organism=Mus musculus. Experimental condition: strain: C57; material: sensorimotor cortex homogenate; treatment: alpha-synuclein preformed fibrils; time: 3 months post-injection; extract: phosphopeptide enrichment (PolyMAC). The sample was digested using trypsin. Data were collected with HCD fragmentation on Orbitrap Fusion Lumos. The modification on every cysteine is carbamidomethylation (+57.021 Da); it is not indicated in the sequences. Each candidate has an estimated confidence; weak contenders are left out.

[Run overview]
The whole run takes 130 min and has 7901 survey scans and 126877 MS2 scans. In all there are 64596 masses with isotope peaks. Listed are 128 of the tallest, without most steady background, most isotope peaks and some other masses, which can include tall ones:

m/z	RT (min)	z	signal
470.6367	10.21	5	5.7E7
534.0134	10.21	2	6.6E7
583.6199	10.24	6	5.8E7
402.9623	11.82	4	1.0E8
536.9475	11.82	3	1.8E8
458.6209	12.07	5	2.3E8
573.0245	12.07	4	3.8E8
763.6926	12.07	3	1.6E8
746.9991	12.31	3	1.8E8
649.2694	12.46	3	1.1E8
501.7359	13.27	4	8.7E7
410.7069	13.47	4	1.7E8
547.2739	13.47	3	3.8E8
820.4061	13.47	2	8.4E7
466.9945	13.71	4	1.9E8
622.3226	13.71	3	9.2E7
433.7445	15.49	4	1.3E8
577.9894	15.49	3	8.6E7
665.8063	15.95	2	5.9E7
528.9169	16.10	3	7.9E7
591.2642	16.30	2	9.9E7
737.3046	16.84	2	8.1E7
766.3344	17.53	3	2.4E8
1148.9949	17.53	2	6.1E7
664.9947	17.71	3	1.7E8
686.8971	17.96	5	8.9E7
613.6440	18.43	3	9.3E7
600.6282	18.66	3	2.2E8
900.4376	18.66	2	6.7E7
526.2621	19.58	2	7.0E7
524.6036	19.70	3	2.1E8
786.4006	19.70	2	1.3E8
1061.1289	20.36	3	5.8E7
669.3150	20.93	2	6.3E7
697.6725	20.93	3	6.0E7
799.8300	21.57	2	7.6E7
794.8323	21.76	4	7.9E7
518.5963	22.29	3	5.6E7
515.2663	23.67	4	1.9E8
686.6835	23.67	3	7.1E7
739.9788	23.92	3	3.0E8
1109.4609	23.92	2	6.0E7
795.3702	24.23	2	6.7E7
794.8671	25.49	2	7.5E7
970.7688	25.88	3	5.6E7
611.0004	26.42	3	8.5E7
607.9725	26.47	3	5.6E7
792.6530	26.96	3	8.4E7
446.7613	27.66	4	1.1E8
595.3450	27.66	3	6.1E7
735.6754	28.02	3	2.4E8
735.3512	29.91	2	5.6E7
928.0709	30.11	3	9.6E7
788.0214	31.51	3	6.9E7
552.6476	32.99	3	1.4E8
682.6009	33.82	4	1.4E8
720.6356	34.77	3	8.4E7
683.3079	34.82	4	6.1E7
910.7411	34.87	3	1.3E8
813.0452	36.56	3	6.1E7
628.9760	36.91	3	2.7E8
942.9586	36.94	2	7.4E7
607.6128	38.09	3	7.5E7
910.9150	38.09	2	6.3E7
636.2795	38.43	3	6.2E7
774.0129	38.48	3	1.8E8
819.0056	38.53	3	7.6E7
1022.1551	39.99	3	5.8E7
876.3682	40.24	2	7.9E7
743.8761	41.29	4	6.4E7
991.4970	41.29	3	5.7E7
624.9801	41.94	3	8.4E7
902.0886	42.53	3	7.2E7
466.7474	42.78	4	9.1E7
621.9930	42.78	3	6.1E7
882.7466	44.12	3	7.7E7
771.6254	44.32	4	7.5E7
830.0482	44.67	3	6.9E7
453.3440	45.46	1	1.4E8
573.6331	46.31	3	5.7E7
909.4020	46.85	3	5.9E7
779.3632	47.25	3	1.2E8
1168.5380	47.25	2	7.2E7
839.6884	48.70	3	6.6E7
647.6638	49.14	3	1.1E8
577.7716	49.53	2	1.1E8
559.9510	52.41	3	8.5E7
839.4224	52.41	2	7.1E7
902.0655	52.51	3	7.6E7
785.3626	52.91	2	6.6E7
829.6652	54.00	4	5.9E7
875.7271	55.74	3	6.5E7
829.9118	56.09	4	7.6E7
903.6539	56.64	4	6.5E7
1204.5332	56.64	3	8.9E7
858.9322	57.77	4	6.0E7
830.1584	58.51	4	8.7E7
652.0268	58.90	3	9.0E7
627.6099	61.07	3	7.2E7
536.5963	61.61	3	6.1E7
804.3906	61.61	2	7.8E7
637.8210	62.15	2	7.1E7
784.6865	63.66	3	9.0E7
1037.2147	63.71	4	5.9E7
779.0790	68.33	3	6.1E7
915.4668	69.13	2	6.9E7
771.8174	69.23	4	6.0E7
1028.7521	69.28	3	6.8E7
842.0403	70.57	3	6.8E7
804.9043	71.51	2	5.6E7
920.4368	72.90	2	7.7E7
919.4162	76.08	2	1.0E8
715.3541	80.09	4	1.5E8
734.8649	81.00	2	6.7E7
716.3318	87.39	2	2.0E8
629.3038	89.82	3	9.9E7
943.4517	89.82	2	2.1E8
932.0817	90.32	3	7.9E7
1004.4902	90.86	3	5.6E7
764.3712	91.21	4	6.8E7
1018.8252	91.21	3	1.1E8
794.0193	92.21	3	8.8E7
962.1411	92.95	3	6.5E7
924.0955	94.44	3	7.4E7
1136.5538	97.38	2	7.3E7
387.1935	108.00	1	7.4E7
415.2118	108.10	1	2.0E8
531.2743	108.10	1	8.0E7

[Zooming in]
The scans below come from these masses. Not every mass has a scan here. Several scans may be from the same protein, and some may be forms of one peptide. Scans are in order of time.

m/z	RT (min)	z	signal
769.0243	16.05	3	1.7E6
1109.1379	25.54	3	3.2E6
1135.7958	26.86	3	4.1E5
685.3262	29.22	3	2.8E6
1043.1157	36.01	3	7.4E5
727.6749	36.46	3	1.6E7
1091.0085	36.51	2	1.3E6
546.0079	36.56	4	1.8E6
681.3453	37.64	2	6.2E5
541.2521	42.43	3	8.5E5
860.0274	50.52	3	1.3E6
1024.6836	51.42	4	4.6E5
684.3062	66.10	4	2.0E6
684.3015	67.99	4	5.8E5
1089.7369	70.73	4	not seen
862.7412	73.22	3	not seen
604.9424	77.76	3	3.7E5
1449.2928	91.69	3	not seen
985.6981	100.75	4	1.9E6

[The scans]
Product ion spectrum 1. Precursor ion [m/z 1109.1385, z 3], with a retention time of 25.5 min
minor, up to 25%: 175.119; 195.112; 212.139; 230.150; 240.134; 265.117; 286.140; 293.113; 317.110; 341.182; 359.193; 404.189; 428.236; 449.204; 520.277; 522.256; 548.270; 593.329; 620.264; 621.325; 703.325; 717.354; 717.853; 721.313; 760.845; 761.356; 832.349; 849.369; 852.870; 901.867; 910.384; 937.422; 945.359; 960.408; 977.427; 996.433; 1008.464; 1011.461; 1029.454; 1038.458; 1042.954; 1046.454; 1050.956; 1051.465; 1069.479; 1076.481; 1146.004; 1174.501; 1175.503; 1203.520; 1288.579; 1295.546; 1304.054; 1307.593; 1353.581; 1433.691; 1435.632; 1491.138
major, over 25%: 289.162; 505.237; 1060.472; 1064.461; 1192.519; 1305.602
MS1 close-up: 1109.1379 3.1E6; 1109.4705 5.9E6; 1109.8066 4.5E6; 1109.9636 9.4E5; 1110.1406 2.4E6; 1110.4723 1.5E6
What each peak is: 175.119 (y(1)); 212.139 (b(2)-H2O); 230.150 (b(2)); 265.117 (internal EY-CO); 289.162 (y(3)); 293.113 (internal EY); 317.110 (internal SND); 341.182 (b(3)-H2O); 359.193 (b(3)); 404.189 (y(4)); 505.237 (y(5)); 520.277 (internal KEYV); 522.256 (b(4)); 593.329 (a(5)); 620.264 (y(6)); 621.325 (b(5)); 717.354 (y(13)++); 717.853 (y(13)++ iso1); 721.313 (y(7)); 832.349 (y(8)-NH3); 849.369 (y(8)); 937.422 (b(8)); 960.408 (y(9)-NH3); 977.427 (y(9)); 1008.464 (b(9)); 1046.454 (y(10)-H2O); 1064.461 (y(10)); 1076.481 (p-H3PO4+++); 1146.004 (y(21)-H3PO4++); 1174.501 (y(11)-H2O); 1175.503 (y(11)-NH3); 1192.519 (y(11)); 1203.520 (y(22)-H3PO4++); 1288.579 (y(12)-NH3); 1304.054 (y(24)-H3PO4++); 1305.602 (y(12)); 1353.581 (b(23)++); 1433.691 (y(13))
Candidate peptides:
1. TKEYVSNDATQS[Phospho]DDEEKLQSQQTDTDGGR: 50%
2. TKEYVSNDAT[Phospho]QSDDEEKLQSQQTDTDGGR: 45%
The peaks do not settle the modification site.
Protein: WD repeat-containing protein 44 (Wdr44, Q6NVE8)

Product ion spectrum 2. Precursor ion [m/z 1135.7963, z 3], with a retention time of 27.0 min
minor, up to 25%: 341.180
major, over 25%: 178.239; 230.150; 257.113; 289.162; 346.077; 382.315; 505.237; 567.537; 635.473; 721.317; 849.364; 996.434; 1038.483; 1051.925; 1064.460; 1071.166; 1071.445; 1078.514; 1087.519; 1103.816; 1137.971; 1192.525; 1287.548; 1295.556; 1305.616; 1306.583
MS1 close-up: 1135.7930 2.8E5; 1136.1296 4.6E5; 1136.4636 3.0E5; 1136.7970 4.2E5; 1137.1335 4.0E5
What each peak is: 230.150 (b(2)); 289.162 (y(3)); 341.180 (b(3)-H2O); 505.237 (y(5)); 721.317 (y(7)); 849.364 (y(8)); 1064.460 (y(10)); 1192.525 (y(11)); 1305.616 (y(12))
Candidate peptides:
1. TKEYVS[Phospho]NDATQS[Phospho]DDEEKLQSQQTDTDGGR: 30%
2. TKEYVS[Phospho]NDAT[Phospho]QSDDEEKLQSQQTDTDGGR: 20%
3. TKEY[Phospho]VS[Phospho]NDATQSDDEEKLQSQQTDTDGGR: 10%
4. TKEY[Phospho]VSNDATQS[Phospho]DDEEKLQSQQTDTDGGR: 10%
The peaks do not settle the modification site.
Protein: WD repeat-containing protein 44 (Wdr44, Q6NVE8), if the peptide is right

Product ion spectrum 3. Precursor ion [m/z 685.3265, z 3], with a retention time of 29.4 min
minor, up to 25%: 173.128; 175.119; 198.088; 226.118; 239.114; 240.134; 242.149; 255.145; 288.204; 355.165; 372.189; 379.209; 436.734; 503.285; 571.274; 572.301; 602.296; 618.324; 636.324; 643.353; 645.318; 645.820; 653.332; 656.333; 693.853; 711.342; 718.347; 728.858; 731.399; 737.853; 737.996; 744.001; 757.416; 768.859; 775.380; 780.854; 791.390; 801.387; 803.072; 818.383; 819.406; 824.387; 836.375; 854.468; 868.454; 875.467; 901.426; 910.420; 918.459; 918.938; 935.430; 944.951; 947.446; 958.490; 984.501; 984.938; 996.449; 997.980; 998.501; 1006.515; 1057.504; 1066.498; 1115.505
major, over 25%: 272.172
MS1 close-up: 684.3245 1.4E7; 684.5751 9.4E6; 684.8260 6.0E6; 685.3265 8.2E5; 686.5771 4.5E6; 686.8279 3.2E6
What each peak is: 175.119 (y(1)); 242.149 (b(2)); 255.145 (y(2)-NH3); 272.172 (y(2)); 436.734 (y(8)++); 656.333 (b(11)-H3PO4++); 854.468 (y(8)-H2O)
Candidate peptides:
1. IQQM[Oxidation]QRAET[Phospho]RASTNAPR: 60%
2. IQQM[Oxidation]QRAETRAS[Phospho]TNAPR: 20%
3. IQQM[Oxidation]QRAETRAST[Phospho]NAPR: 10%
The peaks do not settle the modification site.
Protein: Pleckstrin homology domain-containing family G member 2 (Plekhg2, Q6KAU7)

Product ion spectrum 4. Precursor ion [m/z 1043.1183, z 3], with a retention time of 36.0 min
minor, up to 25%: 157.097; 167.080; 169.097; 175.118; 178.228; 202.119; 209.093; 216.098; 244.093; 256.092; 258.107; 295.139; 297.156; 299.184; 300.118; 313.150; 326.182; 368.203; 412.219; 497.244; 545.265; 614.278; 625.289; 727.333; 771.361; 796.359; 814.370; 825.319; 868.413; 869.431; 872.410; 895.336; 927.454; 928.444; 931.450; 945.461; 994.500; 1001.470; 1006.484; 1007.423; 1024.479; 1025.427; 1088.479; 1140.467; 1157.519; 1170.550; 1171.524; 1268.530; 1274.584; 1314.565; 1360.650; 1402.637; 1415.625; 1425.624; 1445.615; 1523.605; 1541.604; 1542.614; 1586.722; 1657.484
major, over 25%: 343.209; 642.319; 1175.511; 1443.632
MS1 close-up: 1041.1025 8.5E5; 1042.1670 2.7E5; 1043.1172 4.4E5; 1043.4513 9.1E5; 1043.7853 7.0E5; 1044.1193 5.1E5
What each peak is: 169.097 (internal PA); 175.118 (y(1)); 216.098 (internal SQ); 244.093 (internal DQ); 299.184 (b(3)); 300.118 (internal PSD); 313.150 (y(6)-NH3++); 326.182 (y(3)-NH3); 343.209 (y(3)); 368.203 (b(4)-H3PO4); 412.219 (internal PSQV); 497.244 (b(5)-H3PO4); 545.265 (y(5)); 614.278 (b(12)-H3PO4++); 625.289 (y(6)-NH3); 642.319 (y(6)); 727.333 (b(7)-H3PO4); 771.361 (y(7)); 814.370 (b(8)-H3PO4); 825.319 (b(7)); 872.410 (y(8)); 927.454 (b(9)-H3PO4); 1007.423 (b(9)-H2O); 1025.427 (b(9)); 1088.479 (y(10)); 1140.467 (b(10)); 1157.519 (y(11)-H2O); 1170.550 (b(11)-H3PO4); 1175.511 (y(11)); 1268.530 (b(11)); 1274.584 (y(12)); 1402.637 (y(13)); 1443.632 (b(14)-H3PO4); 1523.605 (b(14)-H2O); 1541.604 (b(14)); 1542.614 (b(14) iso1); 1586.722 (y(15))
Candidate peptides:
1. RAAS[Phospho]ETESLDQGSEPSQVSSETEPSDPAR: 85%
2. RAASET[Phospho]ESLDQGSEPSQVSSETEPSDPAR: 10%
The peaks do not settle the modification site.
Protein: E3 ubiquitin-protein ligase HECW2 (Hecw2, Q6I6G8)

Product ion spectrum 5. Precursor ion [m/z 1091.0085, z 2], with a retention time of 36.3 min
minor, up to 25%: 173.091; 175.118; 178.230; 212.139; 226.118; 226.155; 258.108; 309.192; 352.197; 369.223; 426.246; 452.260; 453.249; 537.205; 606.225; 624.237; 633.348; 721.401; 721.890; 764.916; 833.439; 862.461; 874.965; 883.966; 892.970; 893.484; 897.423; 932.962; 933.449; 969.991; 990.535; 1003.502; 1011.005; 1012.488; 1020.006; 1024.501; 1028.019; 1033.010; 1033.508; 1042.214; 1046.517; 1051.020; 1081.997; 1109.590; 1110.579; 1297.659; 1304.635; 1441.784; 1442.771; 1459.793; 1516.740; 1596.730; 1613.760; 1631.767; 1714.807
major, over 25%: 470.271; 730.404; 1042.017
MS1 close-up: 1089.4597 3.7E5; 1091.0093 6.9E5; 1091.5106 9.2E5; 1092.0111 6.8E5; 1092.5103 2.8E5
What each peak is: 175.118 (y(1)); 352.197 (y(3)-NH3); 369.223 (y(3)); 452.260 (y(4)-H2O); 453.249 (y(4)-NH3); 470.271 (y(4)); 537.205 (b(6)-H2O); 624.237 (b(7)-H3PO4); 633.348 (y(12)++); 721.401 (y(14)-H2O++); 721.890 (y(14)-NH3++); 730.404 (y(14)++); 764.916 (y(15)-H3PO4++); 833.439 (y(16)-H3PO4++); 883.966 (y(17)-H3PO4++); 932.962 (y(17)++); 969.991 (y(19)-H3PO4++); 1042.017 (p-H3PO4++); 1081.997 (p-H2O++); 1109.590 (y(11)); 1441.784 (y(14)-H2O); 1442.771 (y(14)-NH3); 1459.793 (y(14)); 1596.730 (b(16)); 1613.760 (b(17)-H3PO4); 1714.807 (b(18)-H3PO4)
Candidate peptides:
1. SGGDTHS[Phospho]PPRGLGPSIDTPPR: 99%
Protein: SLIT-ROBO Rho GTPase-activating protein 3 (Srgap3, Q812A2)

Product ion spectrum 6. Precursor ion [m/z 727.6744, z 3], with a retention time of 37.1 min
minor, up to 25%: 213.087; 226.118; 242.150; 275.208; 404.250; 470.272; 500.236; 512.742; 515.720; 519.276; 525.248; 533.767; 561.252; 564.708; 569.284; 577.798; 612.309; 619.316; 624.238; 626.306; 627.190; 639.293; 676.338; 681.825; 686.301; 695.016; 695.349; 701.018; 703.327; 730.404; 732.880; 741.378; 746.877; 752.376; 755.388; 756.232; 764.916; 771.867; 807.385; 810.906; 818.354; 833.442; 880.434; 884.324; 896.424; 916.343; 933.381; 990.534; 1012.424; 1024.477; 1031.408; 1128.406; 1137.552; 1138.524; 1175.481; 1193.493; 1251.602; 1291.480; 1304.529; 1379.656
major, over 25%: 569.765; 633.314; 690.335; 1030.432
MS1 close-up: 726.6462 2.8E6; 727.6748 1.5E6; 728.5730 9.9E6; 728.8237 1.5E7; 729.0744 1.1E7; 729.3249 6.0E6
What each peak is: 470.272 (y(4)); 624.238 (b(7)-H3PO4); 695.016 (p-H3PO4+++); 695.349 (p-H3PO4+++ iso1); 730.404 (y(14)++); 764.916 (y(15)-H3PO4++); 807.385 (b(17)-H3PO4++); 818.354 (b(9)-H3PO4); 833.442 (y(16)-H3PO4++)
Candidate peptides:
1. SGGDTHS[Phospho]PPRGLGPSIDTPPR: 85%
Protein: SLIT-ROBO Rho GTPase-activating protein 3 (Srgap3, Q812A2)

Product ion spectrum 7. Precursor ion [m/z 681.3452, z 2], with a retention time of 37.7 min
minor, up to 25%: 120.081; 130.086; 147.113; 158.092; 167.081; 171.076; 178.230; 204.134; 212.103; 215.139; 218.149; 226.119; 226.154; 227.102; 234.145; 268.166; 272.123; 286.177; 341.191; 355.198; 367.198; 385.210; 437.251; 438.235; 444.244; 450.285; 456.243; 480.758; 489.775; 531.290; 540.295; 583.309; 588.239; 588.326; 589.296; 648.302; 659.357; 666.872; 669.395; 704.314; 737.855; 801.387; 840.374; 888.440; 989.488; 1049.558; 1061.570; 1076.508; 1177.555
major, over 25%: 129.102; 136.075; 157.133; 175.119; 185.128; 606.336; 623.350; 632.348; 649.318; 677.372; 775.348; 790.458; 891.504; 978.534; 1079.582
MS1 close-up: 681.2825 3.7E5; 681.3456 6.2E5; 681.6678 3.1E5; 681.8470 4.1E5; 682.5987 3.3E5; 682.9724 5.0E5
What each peak is: 120.081 (Imm-F); 157.133 (a(2)); 158.092 (y(1)-NH3); 175.119 (y(1)); 185.128 (b(2)); 215.139 (internal IT); 268.166 (b(3)-H2O); 286.177 (b(3)); 355.198 (b(4)-H2O); 450.285 (y(3)); 456.243 (b(5)-H2O); 489.775 (y(9)-H3PO4++); 540.295 (y(10)-H3PO4++); 606.336 (y(5)-H3PO4); 632.348 (p-H3PO4++); 677.372 (y(6)-H3PO4); 704.314 (y(5)); 775.348 (y(6)); 790.458 (y(7)-H3PO4); 888.440 (y(7)); 891.504 (y(8)-H3PO4); 978.534 (y(9)-H3PO4); 989.488 (y(8)); 1076.508 (y(9)); 1079.582 (y(10)-H3PO4); 1177.555 (y(10))
Candidate peptides:
1. AITSTLASS[Phospho]FKR: 75%
2. AITSTLAS[Phospho]SFKR: 25%
The peaks do not settle the modification site.
Protein: Glutamate receptor ionotropic, NMDA 1 (Grin1, P35438)

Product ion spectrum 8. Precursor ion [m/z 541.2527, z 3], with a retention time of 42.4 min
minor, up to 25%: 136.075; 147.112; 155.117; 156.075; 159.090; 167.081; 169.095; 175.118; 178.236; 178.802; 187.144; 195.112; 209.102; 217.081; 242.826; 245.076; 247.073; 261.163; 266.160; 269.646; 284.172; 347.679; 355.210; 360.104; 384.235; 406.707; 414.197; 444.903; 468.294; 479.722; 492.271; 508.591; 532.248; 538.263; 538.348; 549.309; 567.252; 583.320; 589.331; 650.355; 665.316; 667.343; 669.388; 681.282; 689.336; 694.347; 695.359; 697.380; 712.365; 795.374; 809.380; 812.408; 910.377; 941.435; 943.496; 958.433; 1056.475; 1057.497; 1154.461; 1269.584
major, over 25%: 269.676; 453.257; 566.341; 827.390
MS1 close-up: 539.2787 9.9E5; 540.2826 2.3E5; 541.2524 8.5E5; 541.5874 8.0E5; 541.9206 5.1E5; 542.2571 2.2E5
What each peak is: 147.112 (y(1)); 209.102 (internal AH); 217.081 (internal DE-CO); 245.076 (internal DE); 247.073 (internal MD); 266.160 (y(2)-H2O); 284.172 (y(2)); 347.679 (y(6)-H2O++); 355.210 (y(3)); 360.104 (internal DED); 384.235 (b(3)); 406.707 (b(7)-H3PO4++); 414.197 (y(7)++); 453.257 (b(4)-H3PO4); 468.294 (y(4)); 479.722 (y(8)++); 508.591 (p-H3PO4+++); 566.341 (b(5)-H3PO4); 583.320 (y(5)); 689.336 (b(12)-H3PO4++); 694.347 (y(6)-H2O); 697.380 (b(6)-H3PO4); 712.365 (y(6)); 809.380 (y(7)-H2O); 812.408 (b(7)-H3PO4); 827.390 (y(7)); 910.377 (b(7)); 958.433 (y(8)); 1056.475 (b(9)-H3PO4); 1154.461 (b(9))
Candidate peptides:
1. RINS[Phospho]LMDEDIAHK: 99%
Protein: Glutamate receptor ionotropic, delta-1 (Grid1, Q61627)

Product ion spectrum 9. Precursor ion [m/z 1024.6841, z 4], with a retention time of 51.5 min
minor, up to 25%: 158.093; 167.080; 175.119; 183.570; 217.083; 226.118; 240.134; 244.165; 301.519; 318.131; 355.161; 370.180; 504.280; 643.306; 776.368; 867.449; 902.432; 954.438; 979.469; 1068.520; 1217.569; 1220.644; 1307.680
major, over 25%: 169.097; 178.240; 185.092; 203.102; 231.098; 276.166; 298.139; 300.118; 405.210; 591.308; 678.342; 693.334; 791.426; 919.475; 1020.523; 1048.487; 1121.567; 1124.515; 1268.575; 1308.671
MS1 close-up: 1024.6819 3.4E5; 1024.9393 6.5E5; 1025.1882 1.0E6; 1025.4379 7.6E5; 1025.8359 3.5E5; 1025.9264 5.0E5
What each peak is: 158.093 (y(1)-NH3); 175.119 (y(1)); 203.102 (a(2)); 217.083 (internal ES); 231.098 (b(2)); 276.166 (y(2)); 300.118 (b(3)-H2O); 318.131 (b(3)); 355.161 (internal PEGA); 405.210 (y(3)); 504.280 (y(4)); 591.308 (y(5)); 678.342 (y(6)); 791.426 (y(7)); 919.475 (y(8)); 1020.523 (y(9)); 1048.487 (b(10)); 1121.567 (y(10)); 1220.644 (y(11)); 1307.680 (y(12))
Candidate peptides:
1. TESVSEASTRPEGES[Phospho]DPEGADSSCNESVTTQLSSVETR: 30%
2. TESVSEASTRPEGESDPEGADS[Phospho]SCNESVTTQLSSVETR: 25%
3. TESVSEASTRPEGESDPEGADSS[Phospho]CNESVTTQLSSVETR: 25%
The peaks do not settle the modification site.
Protein: E3 ubiquitin-protein ligase HECW2 (Hecw2, Q6I6G8), if the peptide is right

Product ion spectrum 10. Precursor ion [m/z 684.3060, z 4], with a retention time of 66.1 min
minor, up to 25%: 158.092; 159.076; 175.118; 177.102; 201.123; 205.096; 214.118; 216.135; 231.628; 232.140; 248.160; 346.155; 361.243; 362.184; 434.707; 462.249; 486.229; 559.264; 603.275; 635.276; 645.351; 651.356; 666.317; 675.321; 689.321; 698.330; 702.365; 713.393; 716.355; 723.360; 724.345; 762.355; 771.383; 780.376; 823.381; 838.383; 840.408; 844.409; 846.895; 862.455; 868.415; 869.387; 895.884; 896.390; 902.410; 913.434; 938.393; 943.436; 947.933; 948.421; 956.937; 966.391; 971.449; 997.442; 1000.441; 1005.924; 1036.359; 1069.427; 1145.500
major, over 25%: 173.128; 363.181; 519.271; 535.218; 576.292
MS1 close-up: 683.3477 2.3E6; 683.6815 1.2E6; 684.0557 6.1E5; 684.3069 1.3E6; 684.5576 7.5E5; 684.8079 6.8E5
What each peak is: 158.092 (y(1)-NH3); 159.076 (b(2)); 173.128 (internal IS-CO); 175.118 (y(1)); 177.102 (internal GF-CO); 201.123 (internal IS); 205.096 (internal GF); 214.118 (internal GGV); 216.135 (internal SK); 231.628 (y(4)++); 232.140 (y(2)); 346.155 (y(3)-NH3); 362.184 (y(7)++); 363.181 (y(3)); 462.249 (y(4)); 519.271 (y(5)); 559.264 (y(6)-NH3); 576.292 (y(6)); 603.275 (b(6)); 689.321 (b(13)-H3PO4++); 698.330 (y(13)++); 716.355 (b(7)); 723.360 (y(7)); 780.376 (y(8)); 844.409 (b(8)); 846.895 (b(16)-H3PO4++); 895.884 (b(16)++); 896.390 (b(16)++ iso1); 913.434 (b(9)-H3PO4); 943.436 (y(9)); 956.937 (b(18)-H3PO4++); 1005.924 (b(18)++); 1145.500 (y(11))
Candidate peptides:
1. ASSKNDLQS[Phospho]PTEHISDYGFGGVMGR via the M+1 peak: 95%
2. ASSKNDLQSPT[Phospho]EHISDYGFGGVMGR via the M+1 peak: 5%
The peaks do not settle the modification site.
Protein: SLIT-ROBO Rho GTPase-activating protein 3 (Srgap3, Q812A2)

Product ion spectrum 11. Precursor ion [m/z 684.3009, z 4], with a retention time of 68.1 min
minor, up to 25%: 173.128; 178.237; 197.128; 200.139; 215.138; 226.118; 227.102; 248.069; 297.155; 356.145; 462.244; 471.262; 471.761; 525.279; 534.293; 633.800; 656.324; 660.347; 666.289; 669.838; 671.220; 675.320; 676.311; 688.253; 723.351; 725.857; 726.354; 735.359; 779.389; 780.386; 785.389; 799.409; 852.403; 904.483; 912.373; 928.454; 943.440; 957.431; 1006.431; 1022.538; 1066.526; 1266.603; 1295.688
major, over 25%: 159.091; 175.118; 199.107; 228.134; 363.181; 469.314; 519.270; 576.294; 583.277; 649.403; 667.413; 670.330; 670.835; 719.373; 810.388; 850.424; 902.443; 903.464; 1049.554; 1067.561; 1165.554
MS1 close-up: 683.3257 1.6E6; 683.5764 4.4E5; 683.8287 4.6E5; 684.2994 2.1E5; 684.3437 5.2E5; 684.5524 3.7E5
What each peak is: 175.118 (y(1)); 363.181 (y(3)); 462.244 (y(4)); 519.270 (y(5)); 576.294 (y(6)); 723.351 (y(7)); 780.386 (y(8)); 943.440 (y(9)); 957.431 (b(18)-H3PO4++); 1006.431 (b(18)++)
Candidate peptides:
1. ASS[Phospho]KN[Deamidated]DLQSPTEHISDYGFGGVMGR: 40%
2. ASSKNDLQS[Phospho]PTEHISDYGFGGVMGR via the M+1 peak: 20%
3. ASS[Phospho]KNDLQ[Deamidated]SPTEHISDYGFGGVMGR: 15%
Protein: SLIT-ROBO Rho GTPase-activating protein 3 (Srgap3, Q812A2), if the peptide is right

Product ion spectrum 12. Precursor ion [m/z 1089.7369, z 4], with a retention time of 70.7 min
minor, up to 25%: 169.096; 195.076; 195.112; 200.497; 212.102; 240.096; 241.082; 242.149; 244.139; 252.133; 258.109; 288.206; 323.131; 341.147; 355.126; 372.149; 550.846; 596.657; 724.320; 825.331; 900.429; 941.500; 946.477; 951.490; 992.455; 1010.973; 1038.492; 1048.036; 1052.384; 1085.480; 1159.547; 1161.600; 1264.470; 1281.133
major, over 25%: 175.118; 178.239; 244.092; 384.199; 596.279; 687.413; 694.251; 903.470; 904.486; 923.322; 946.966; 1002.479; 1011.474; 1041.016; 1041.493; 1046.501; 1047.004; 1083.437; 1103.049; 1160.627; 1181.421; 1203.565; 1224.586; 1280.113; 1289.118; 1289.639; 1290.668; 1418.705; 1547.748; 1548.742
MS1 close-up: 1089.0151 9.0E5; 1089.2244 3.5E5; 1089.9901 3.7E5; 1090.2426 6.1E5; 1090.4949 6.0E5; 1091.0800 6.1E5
What each peak is: 175.118 (y(1)); 244.139 (b(2)); 288.206 (y(2)); 372.149 (internal QDQ); 384.199 (b(4)-H3PO4); 596.279 (b(6)-H3PO4); 687.413 (y(6)); 694.251 (b(6)); 923.322 (b(9)); 946.477 (y(17)++); 1002.479 (y(18)-NH3++); 1010.973 (y(18)++); 1011.474 (y(18)++ iso1); 1046.501 (y(19)++); 1047.004 (y(19)++ iso1); 1083.437 (b(11)-H3PO4); 1085.480 (p-NH3++++); 1103.049 (y(20)++); 1160.627 (y(10)); 1181.421 (b(11)); 1224.586 (y(22)++); 1280.113 (y(23)-NH3++); 1418.705 (y(12)); 1547.748 (y(13)); 1548.742 (y(13) iso1)
Candidate peptides:
1. SRS[Phospho]APDGGDEETQEQLQDQIAESGSIEEEEKTDNATLLR: 85%
2. S[Phospho]RSAPDGGDEETQEQLQDQIAESGSIEEEEKTDNATLLR: 5%
The peaks do not settle the modification site.
Protein: WD repeat and FYVE domain-containing protein 3 (Wdfy3, Q6VNB8)

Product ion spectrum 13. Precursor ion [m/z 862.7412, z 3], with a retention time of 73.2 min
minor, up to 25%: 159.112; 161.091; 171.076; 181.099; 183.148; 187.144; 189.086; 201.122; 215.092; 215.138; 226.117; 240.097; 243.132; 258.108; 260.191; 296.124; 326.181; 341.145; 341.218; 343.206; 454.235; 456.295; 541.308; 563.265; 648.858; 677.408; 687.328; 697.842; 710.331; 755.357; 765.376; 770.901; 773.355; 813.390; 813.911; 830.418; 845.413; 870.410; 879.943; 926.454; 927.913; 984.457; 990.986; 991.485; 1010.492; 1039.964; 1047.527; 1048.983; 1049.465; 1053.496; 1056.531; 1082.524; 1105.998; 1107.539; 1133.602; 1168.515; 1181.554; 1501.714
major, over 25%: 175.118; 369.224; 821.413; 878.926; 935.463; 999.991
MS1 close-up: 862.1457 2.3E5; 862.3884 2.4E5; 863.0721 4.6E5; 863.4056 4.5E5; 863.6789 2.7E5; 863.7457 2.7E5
What each peak is: 161.091 (a(2)); 171.076 (b(2)-H2O); 175.118 (y(1)); 187.144 (internal TL-CO); 189.086 (b(2)); 201.122 (internal IS); 215.138 (internal TL); 243.132 (internal LE); 258.108 (b(3)-H2O); 369.224 (y(3)); 648.858 (y(12)-H3PO4++); 697.842 (y(12)++); 755.357 (y(13)++); 821.413 (y(15)-H3PO4++); 870.410 (y(15)++); 878.926 (y(16)-H3PO4++); 927.913 (y(16)++); 935.463 (y(17)-H3PO4++); 984.457 (y(17)++); 999.991 (y(18)-H3PO4++); 1039.964 (y(18)-H2O++); 1048.983 (y(18)++); 1056.531 (y(19)-H3PO4++); 1168.515 (y(10))
Candidate peptides:
1. TSSTLEIDTEDLISTSSRNS[Phospho]PPR: 50%
2. TSSTLEIDTEDLISTSS[Phospho]RNSPPR: 10%
3. TSSTLEIDTEDLISTS[Phospho]SRNSPPR: 10%
4. TSSTLEIDTEDLIS[Phospho]TSSRNSPPR: 10%
The peaks do not settle the modification site.
Protein: E3 ubiquitin-protein ligase HECW2 (Hecw2, Q6I6G8)

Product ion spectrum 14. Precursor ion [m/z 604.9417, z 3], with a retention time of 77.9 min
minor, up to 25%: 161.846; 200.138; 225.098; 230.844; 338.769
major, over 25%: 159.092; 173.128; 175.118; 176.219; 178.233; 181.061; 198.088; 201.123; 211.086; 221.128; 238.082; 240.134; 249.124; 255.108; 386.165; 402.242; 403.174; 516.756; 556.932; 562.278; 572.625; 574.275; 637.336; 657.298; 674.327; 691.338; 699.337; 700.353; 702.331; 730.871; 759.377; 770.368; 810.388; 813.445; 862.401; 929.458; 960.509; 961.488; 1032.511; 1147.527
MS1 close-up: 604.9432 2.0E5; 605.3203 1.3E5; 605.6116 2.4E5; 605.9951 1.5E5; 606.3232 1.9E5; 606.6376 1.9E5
What each peak is: 175.118 (y(1)); 198.088 (b(2)-H3PO4); 255.108 (b(3)-H3PO4); 402.242 (y(3)); 516.756 (y(8)++); 562.278 (y(4)); 574.275 (y(9)++); 657.298 (b(12)-H3PO4++); 674.327 (y(11)++); 699.337 (y(5)); 730.871 (y(12)++); 759.377 (y(13)++); 862.401 (y(6)); 1032.511 (y(8)); 1147.527 (y(9))
Candidate peptides:
1. S[Phospho]QGLSLDAVYHCLNR: 99%
Protein: WD repeat and FYVE domain-containing protein 3 (Wdfy3, Q6VNB8)

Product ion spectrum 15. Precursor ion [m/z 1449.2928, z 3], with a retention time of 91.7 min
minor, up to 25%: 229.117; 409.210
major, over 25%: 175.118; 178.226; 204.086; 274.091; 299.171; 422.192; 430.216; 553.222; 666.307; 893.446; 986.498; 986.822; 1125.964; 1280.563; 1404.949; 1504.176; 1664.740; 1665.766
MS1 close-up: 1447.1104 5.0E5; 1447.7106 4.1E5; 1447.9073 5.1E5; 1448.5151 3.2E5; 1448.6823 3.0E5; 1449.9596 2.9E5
What each peak is: 175.118 (y(1)); 229.117 (internal ID); 299.171 (b(3)); 430.216 (b(4)); 553.222 (y(4)); 666.307 (y(5)); 893.446 (y(8)); 1280.563 (y(11)); 1664.740 (y(15))
Candidate peptides:
1. LNAMLHIDS[Phospho]DEEDHEFQQDLGYPSSLEEEGGLIMCSR via the M+1 peak: 40%
2. LNAMLHIDSDEEDHEFQQDLGY[Phospho]PSSLEEEGGLIMCSR via the M+1 peak: 10%
The peaks do not settle the modification site.
Protein: E3 ubiquitin-protein ligase HECW2 (Hecw2, Q6I6G8), if the peptide is right

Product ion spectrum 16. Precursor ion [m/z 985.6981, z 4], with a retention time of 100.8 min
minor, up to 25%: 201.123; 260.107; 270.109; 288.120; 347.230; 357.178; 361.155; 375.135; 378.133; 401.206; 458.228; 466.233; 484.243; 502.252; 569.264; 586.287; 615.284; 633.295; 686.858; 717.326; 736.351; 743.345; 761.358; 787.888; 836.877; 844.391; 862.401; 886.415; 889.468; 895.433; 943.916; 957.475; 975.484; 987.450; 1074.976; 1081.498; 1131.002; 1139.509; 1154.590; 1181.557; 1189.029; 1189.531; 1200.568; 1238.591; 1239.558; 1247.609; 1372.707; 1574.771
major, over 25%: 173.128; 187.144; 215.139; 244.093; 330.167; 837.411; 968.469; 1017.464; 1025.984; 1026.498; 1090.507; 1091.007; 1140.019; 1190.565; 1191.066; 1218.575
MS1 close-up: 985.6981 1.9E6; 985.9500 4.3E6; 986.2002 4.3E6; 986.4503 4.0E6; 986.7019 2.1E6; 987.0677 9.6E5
What each peak is: 173.128 (internal TV-CO); 187.144 (a(2)); 201.123 (internal TV); 215.139 (b(2)); 244.093 (internal QD); 260.107 (internal MQ); 270.109 (internal DAT-H2O); 288.120 (internal DAT); 330.167 (b(3)); 347.230 (y(3)); 357.178 (internal LQD); 361.155 (internal TMQ); 375.135 (internal QDM); 378.133 (internal DFD); 401.206 (b(4)); 458.228 (internal TLQD); 484.243 (b(5)-H2O); 502.252 (b(5)); 615.284 (b(6)-H2O); 633.295 (b(6)); 686.858 (y(12)-H3PO4++); 743.345 (b(7)-H2O); 761.358 (b(7)); 787.888 (y(14)-H3PO4++); 836.877 (y(14)++); 837.411 (y(15)-H3PO4++); 844.391 (b(8)-H2O); 862.401 (b(8)); 886.415 (y(15)++); 889.468 (y(8)-H3PO4); 943.916 (y(16)++); 957.475 (b(9)-H2O); 968.469 (y(17)-H3PO4++); 975.484 (b(9)); 987.450 (y(8)); 1017.464 (y(17)++); 1025.984 (y(18)-H3PO4++); 1074.976 (y(18)++); 1090.507 (y(19)-H3PO4++); 1091.007 (y(19)-H3PO4++ iso1); 1131.002 (y(19)-NH3++); 1139.509 (y(19)++); 1140.019 (y(20)-H3PO4++); 1154.590 (y(10)-H3PO4); 1189.029 (y(20)++); 1189.531 (y(20)++ iso1); 1190.565 (y(21)-H3PO4++); 1191.066 (y(21)-H3PO4++ iso1); 1200.568 (b(11)-H2O); 1218.575 (b(11)); 1239.558 (y(21)++); 1372.707 (y(12)-H3PO4); 1574.771 (y(14)-H3PO4)
Candidate peptides:
1. TLDATMQTLQDMLTVEDFDVSDAFQHSRS[Phospho]TESIK: 40%
2. TLDATMQTLQDMLTVEDFDVSDAFQHS[Phospho]RSTESIK: 25%
3. TLDATMQTLQDMLTVEDFDVSDAFQHSRST[Phospho]ESIK: 25%
4. TLDATMQTLQDMLTVEDFDVSDAFQHSRSTES[Phospho]IK: 5%
The peaks do not settle the modification site.
Protein: SLIT-ROBO Rho GTPase-activating protein 3 (Srgap3, Q812A2)

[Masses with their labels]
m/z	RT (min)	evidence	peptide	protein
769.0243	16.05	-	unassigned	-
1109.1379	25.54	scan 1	TKEYVSNDATQS[Phospho]DDEEKLQSQQTDTDGGR (site uncertain)	Wdr44
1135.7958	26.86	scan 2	TKEYVS[Phospho]NDATQS[Phospho]DDEEKLQSQQTDTDGGR (only a guess)	Wdr44, if the peptide is right
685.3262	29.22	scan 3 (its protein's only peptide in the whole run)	IQQM[Oxidation]QRAET[Phospho]RASTNAPR (site uncertain)	Plekhg2 (rests on one peptide)
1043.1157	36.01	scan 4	RAAS[Phospho]ETESLDQGSEPSQVSSETEPSDPAR (site uncertain)	Hecw2
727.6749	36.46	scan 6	SGGDTHS[Phospho]PPRGLGPSIDTPPR	Srgap3
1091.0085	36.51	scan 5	SGGDTHS[Phospho]PPRGLGPSIDTPPR	Srgap3
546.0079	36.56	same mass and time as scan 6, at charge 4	SGGDTHS[Phospho]PPRGLGPSIDTPPR	Srgap3
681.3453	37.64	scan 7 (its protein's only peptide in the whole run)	AITSTLASS[Phospho]FKR (site uncertain)	Grin1 (rests on one peptide)
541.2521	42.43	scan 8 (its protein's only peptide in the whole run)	RINS[Phospho]LMDEDIAHK	Grid1 (rests on one peptide)
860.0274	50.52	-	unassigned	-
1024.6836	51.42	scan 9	TESVSEASTRPEGES[Phospho]DPEGADSSCNESVTTQLSSVETR (only a guess)	Hecw2, if the peptide is right
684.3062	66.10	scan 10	ASSKNDLQS[Phospho]PTEHISDYGFGGVMGR via the M+1 peak (site uncertain)	Srgap3
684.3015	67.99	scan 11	ASS[Phospho]KN[Deamidated]DLQSPTEHISDYGFGGVMGR (only a guess)	Srgap3, if the peptide is right
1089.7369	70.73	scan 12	SRS[Phospho]APDGGDEETQEQLQDQIAESGSIEEEEKTDNATLLR (site uncertain)	Wdfy3
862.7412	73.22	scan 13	TSSTLEIDTEDLISTSSRNS[Phospho]PPR (site uncertain)	Hecw2
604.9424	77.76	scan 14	S[Phospho]QGLSLDAVYHCLNR	Wdfy3
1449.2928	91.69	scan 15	LNAMLHIDS[Phospho]DEEDHEFQQDLGYPSSLEEEGGLIMCSR via the M+1 peak (only a guess)	Hecw2, if the peptide is right
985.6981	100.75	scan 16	TLDATMQTLQDMLTVEDFDVSDAFQHSRS[Phospho]TESIK (site uncertain)	Srgap3

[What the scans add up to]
- Scans 4 and 13: 2 peptides of E3 ubiquitin-protein ligase HECW2 (Hecw2, Q6I6G8). These scans cover residues 387-409 and 593-621 of its 1578 residues. Scans 9 and 15 may belong here too.
- Scans 5, 6, 10 and 16: 3 peptides of SLIT-ROBO Rho GTPase-activating protein 3 (Srgap3, Q812A2). These scans cover residues 379-412, 829-853 and 868-888 of its 1099 residues. Scan 11 may belong here too.
- Scans 12 and 14: 2 peptides of WD repeat and FYVE domain-containing protein 3 (Wdfy3, Q6VNB8). These scans cover residues 2083-2097 and 2472-2510 of its 3508 residues.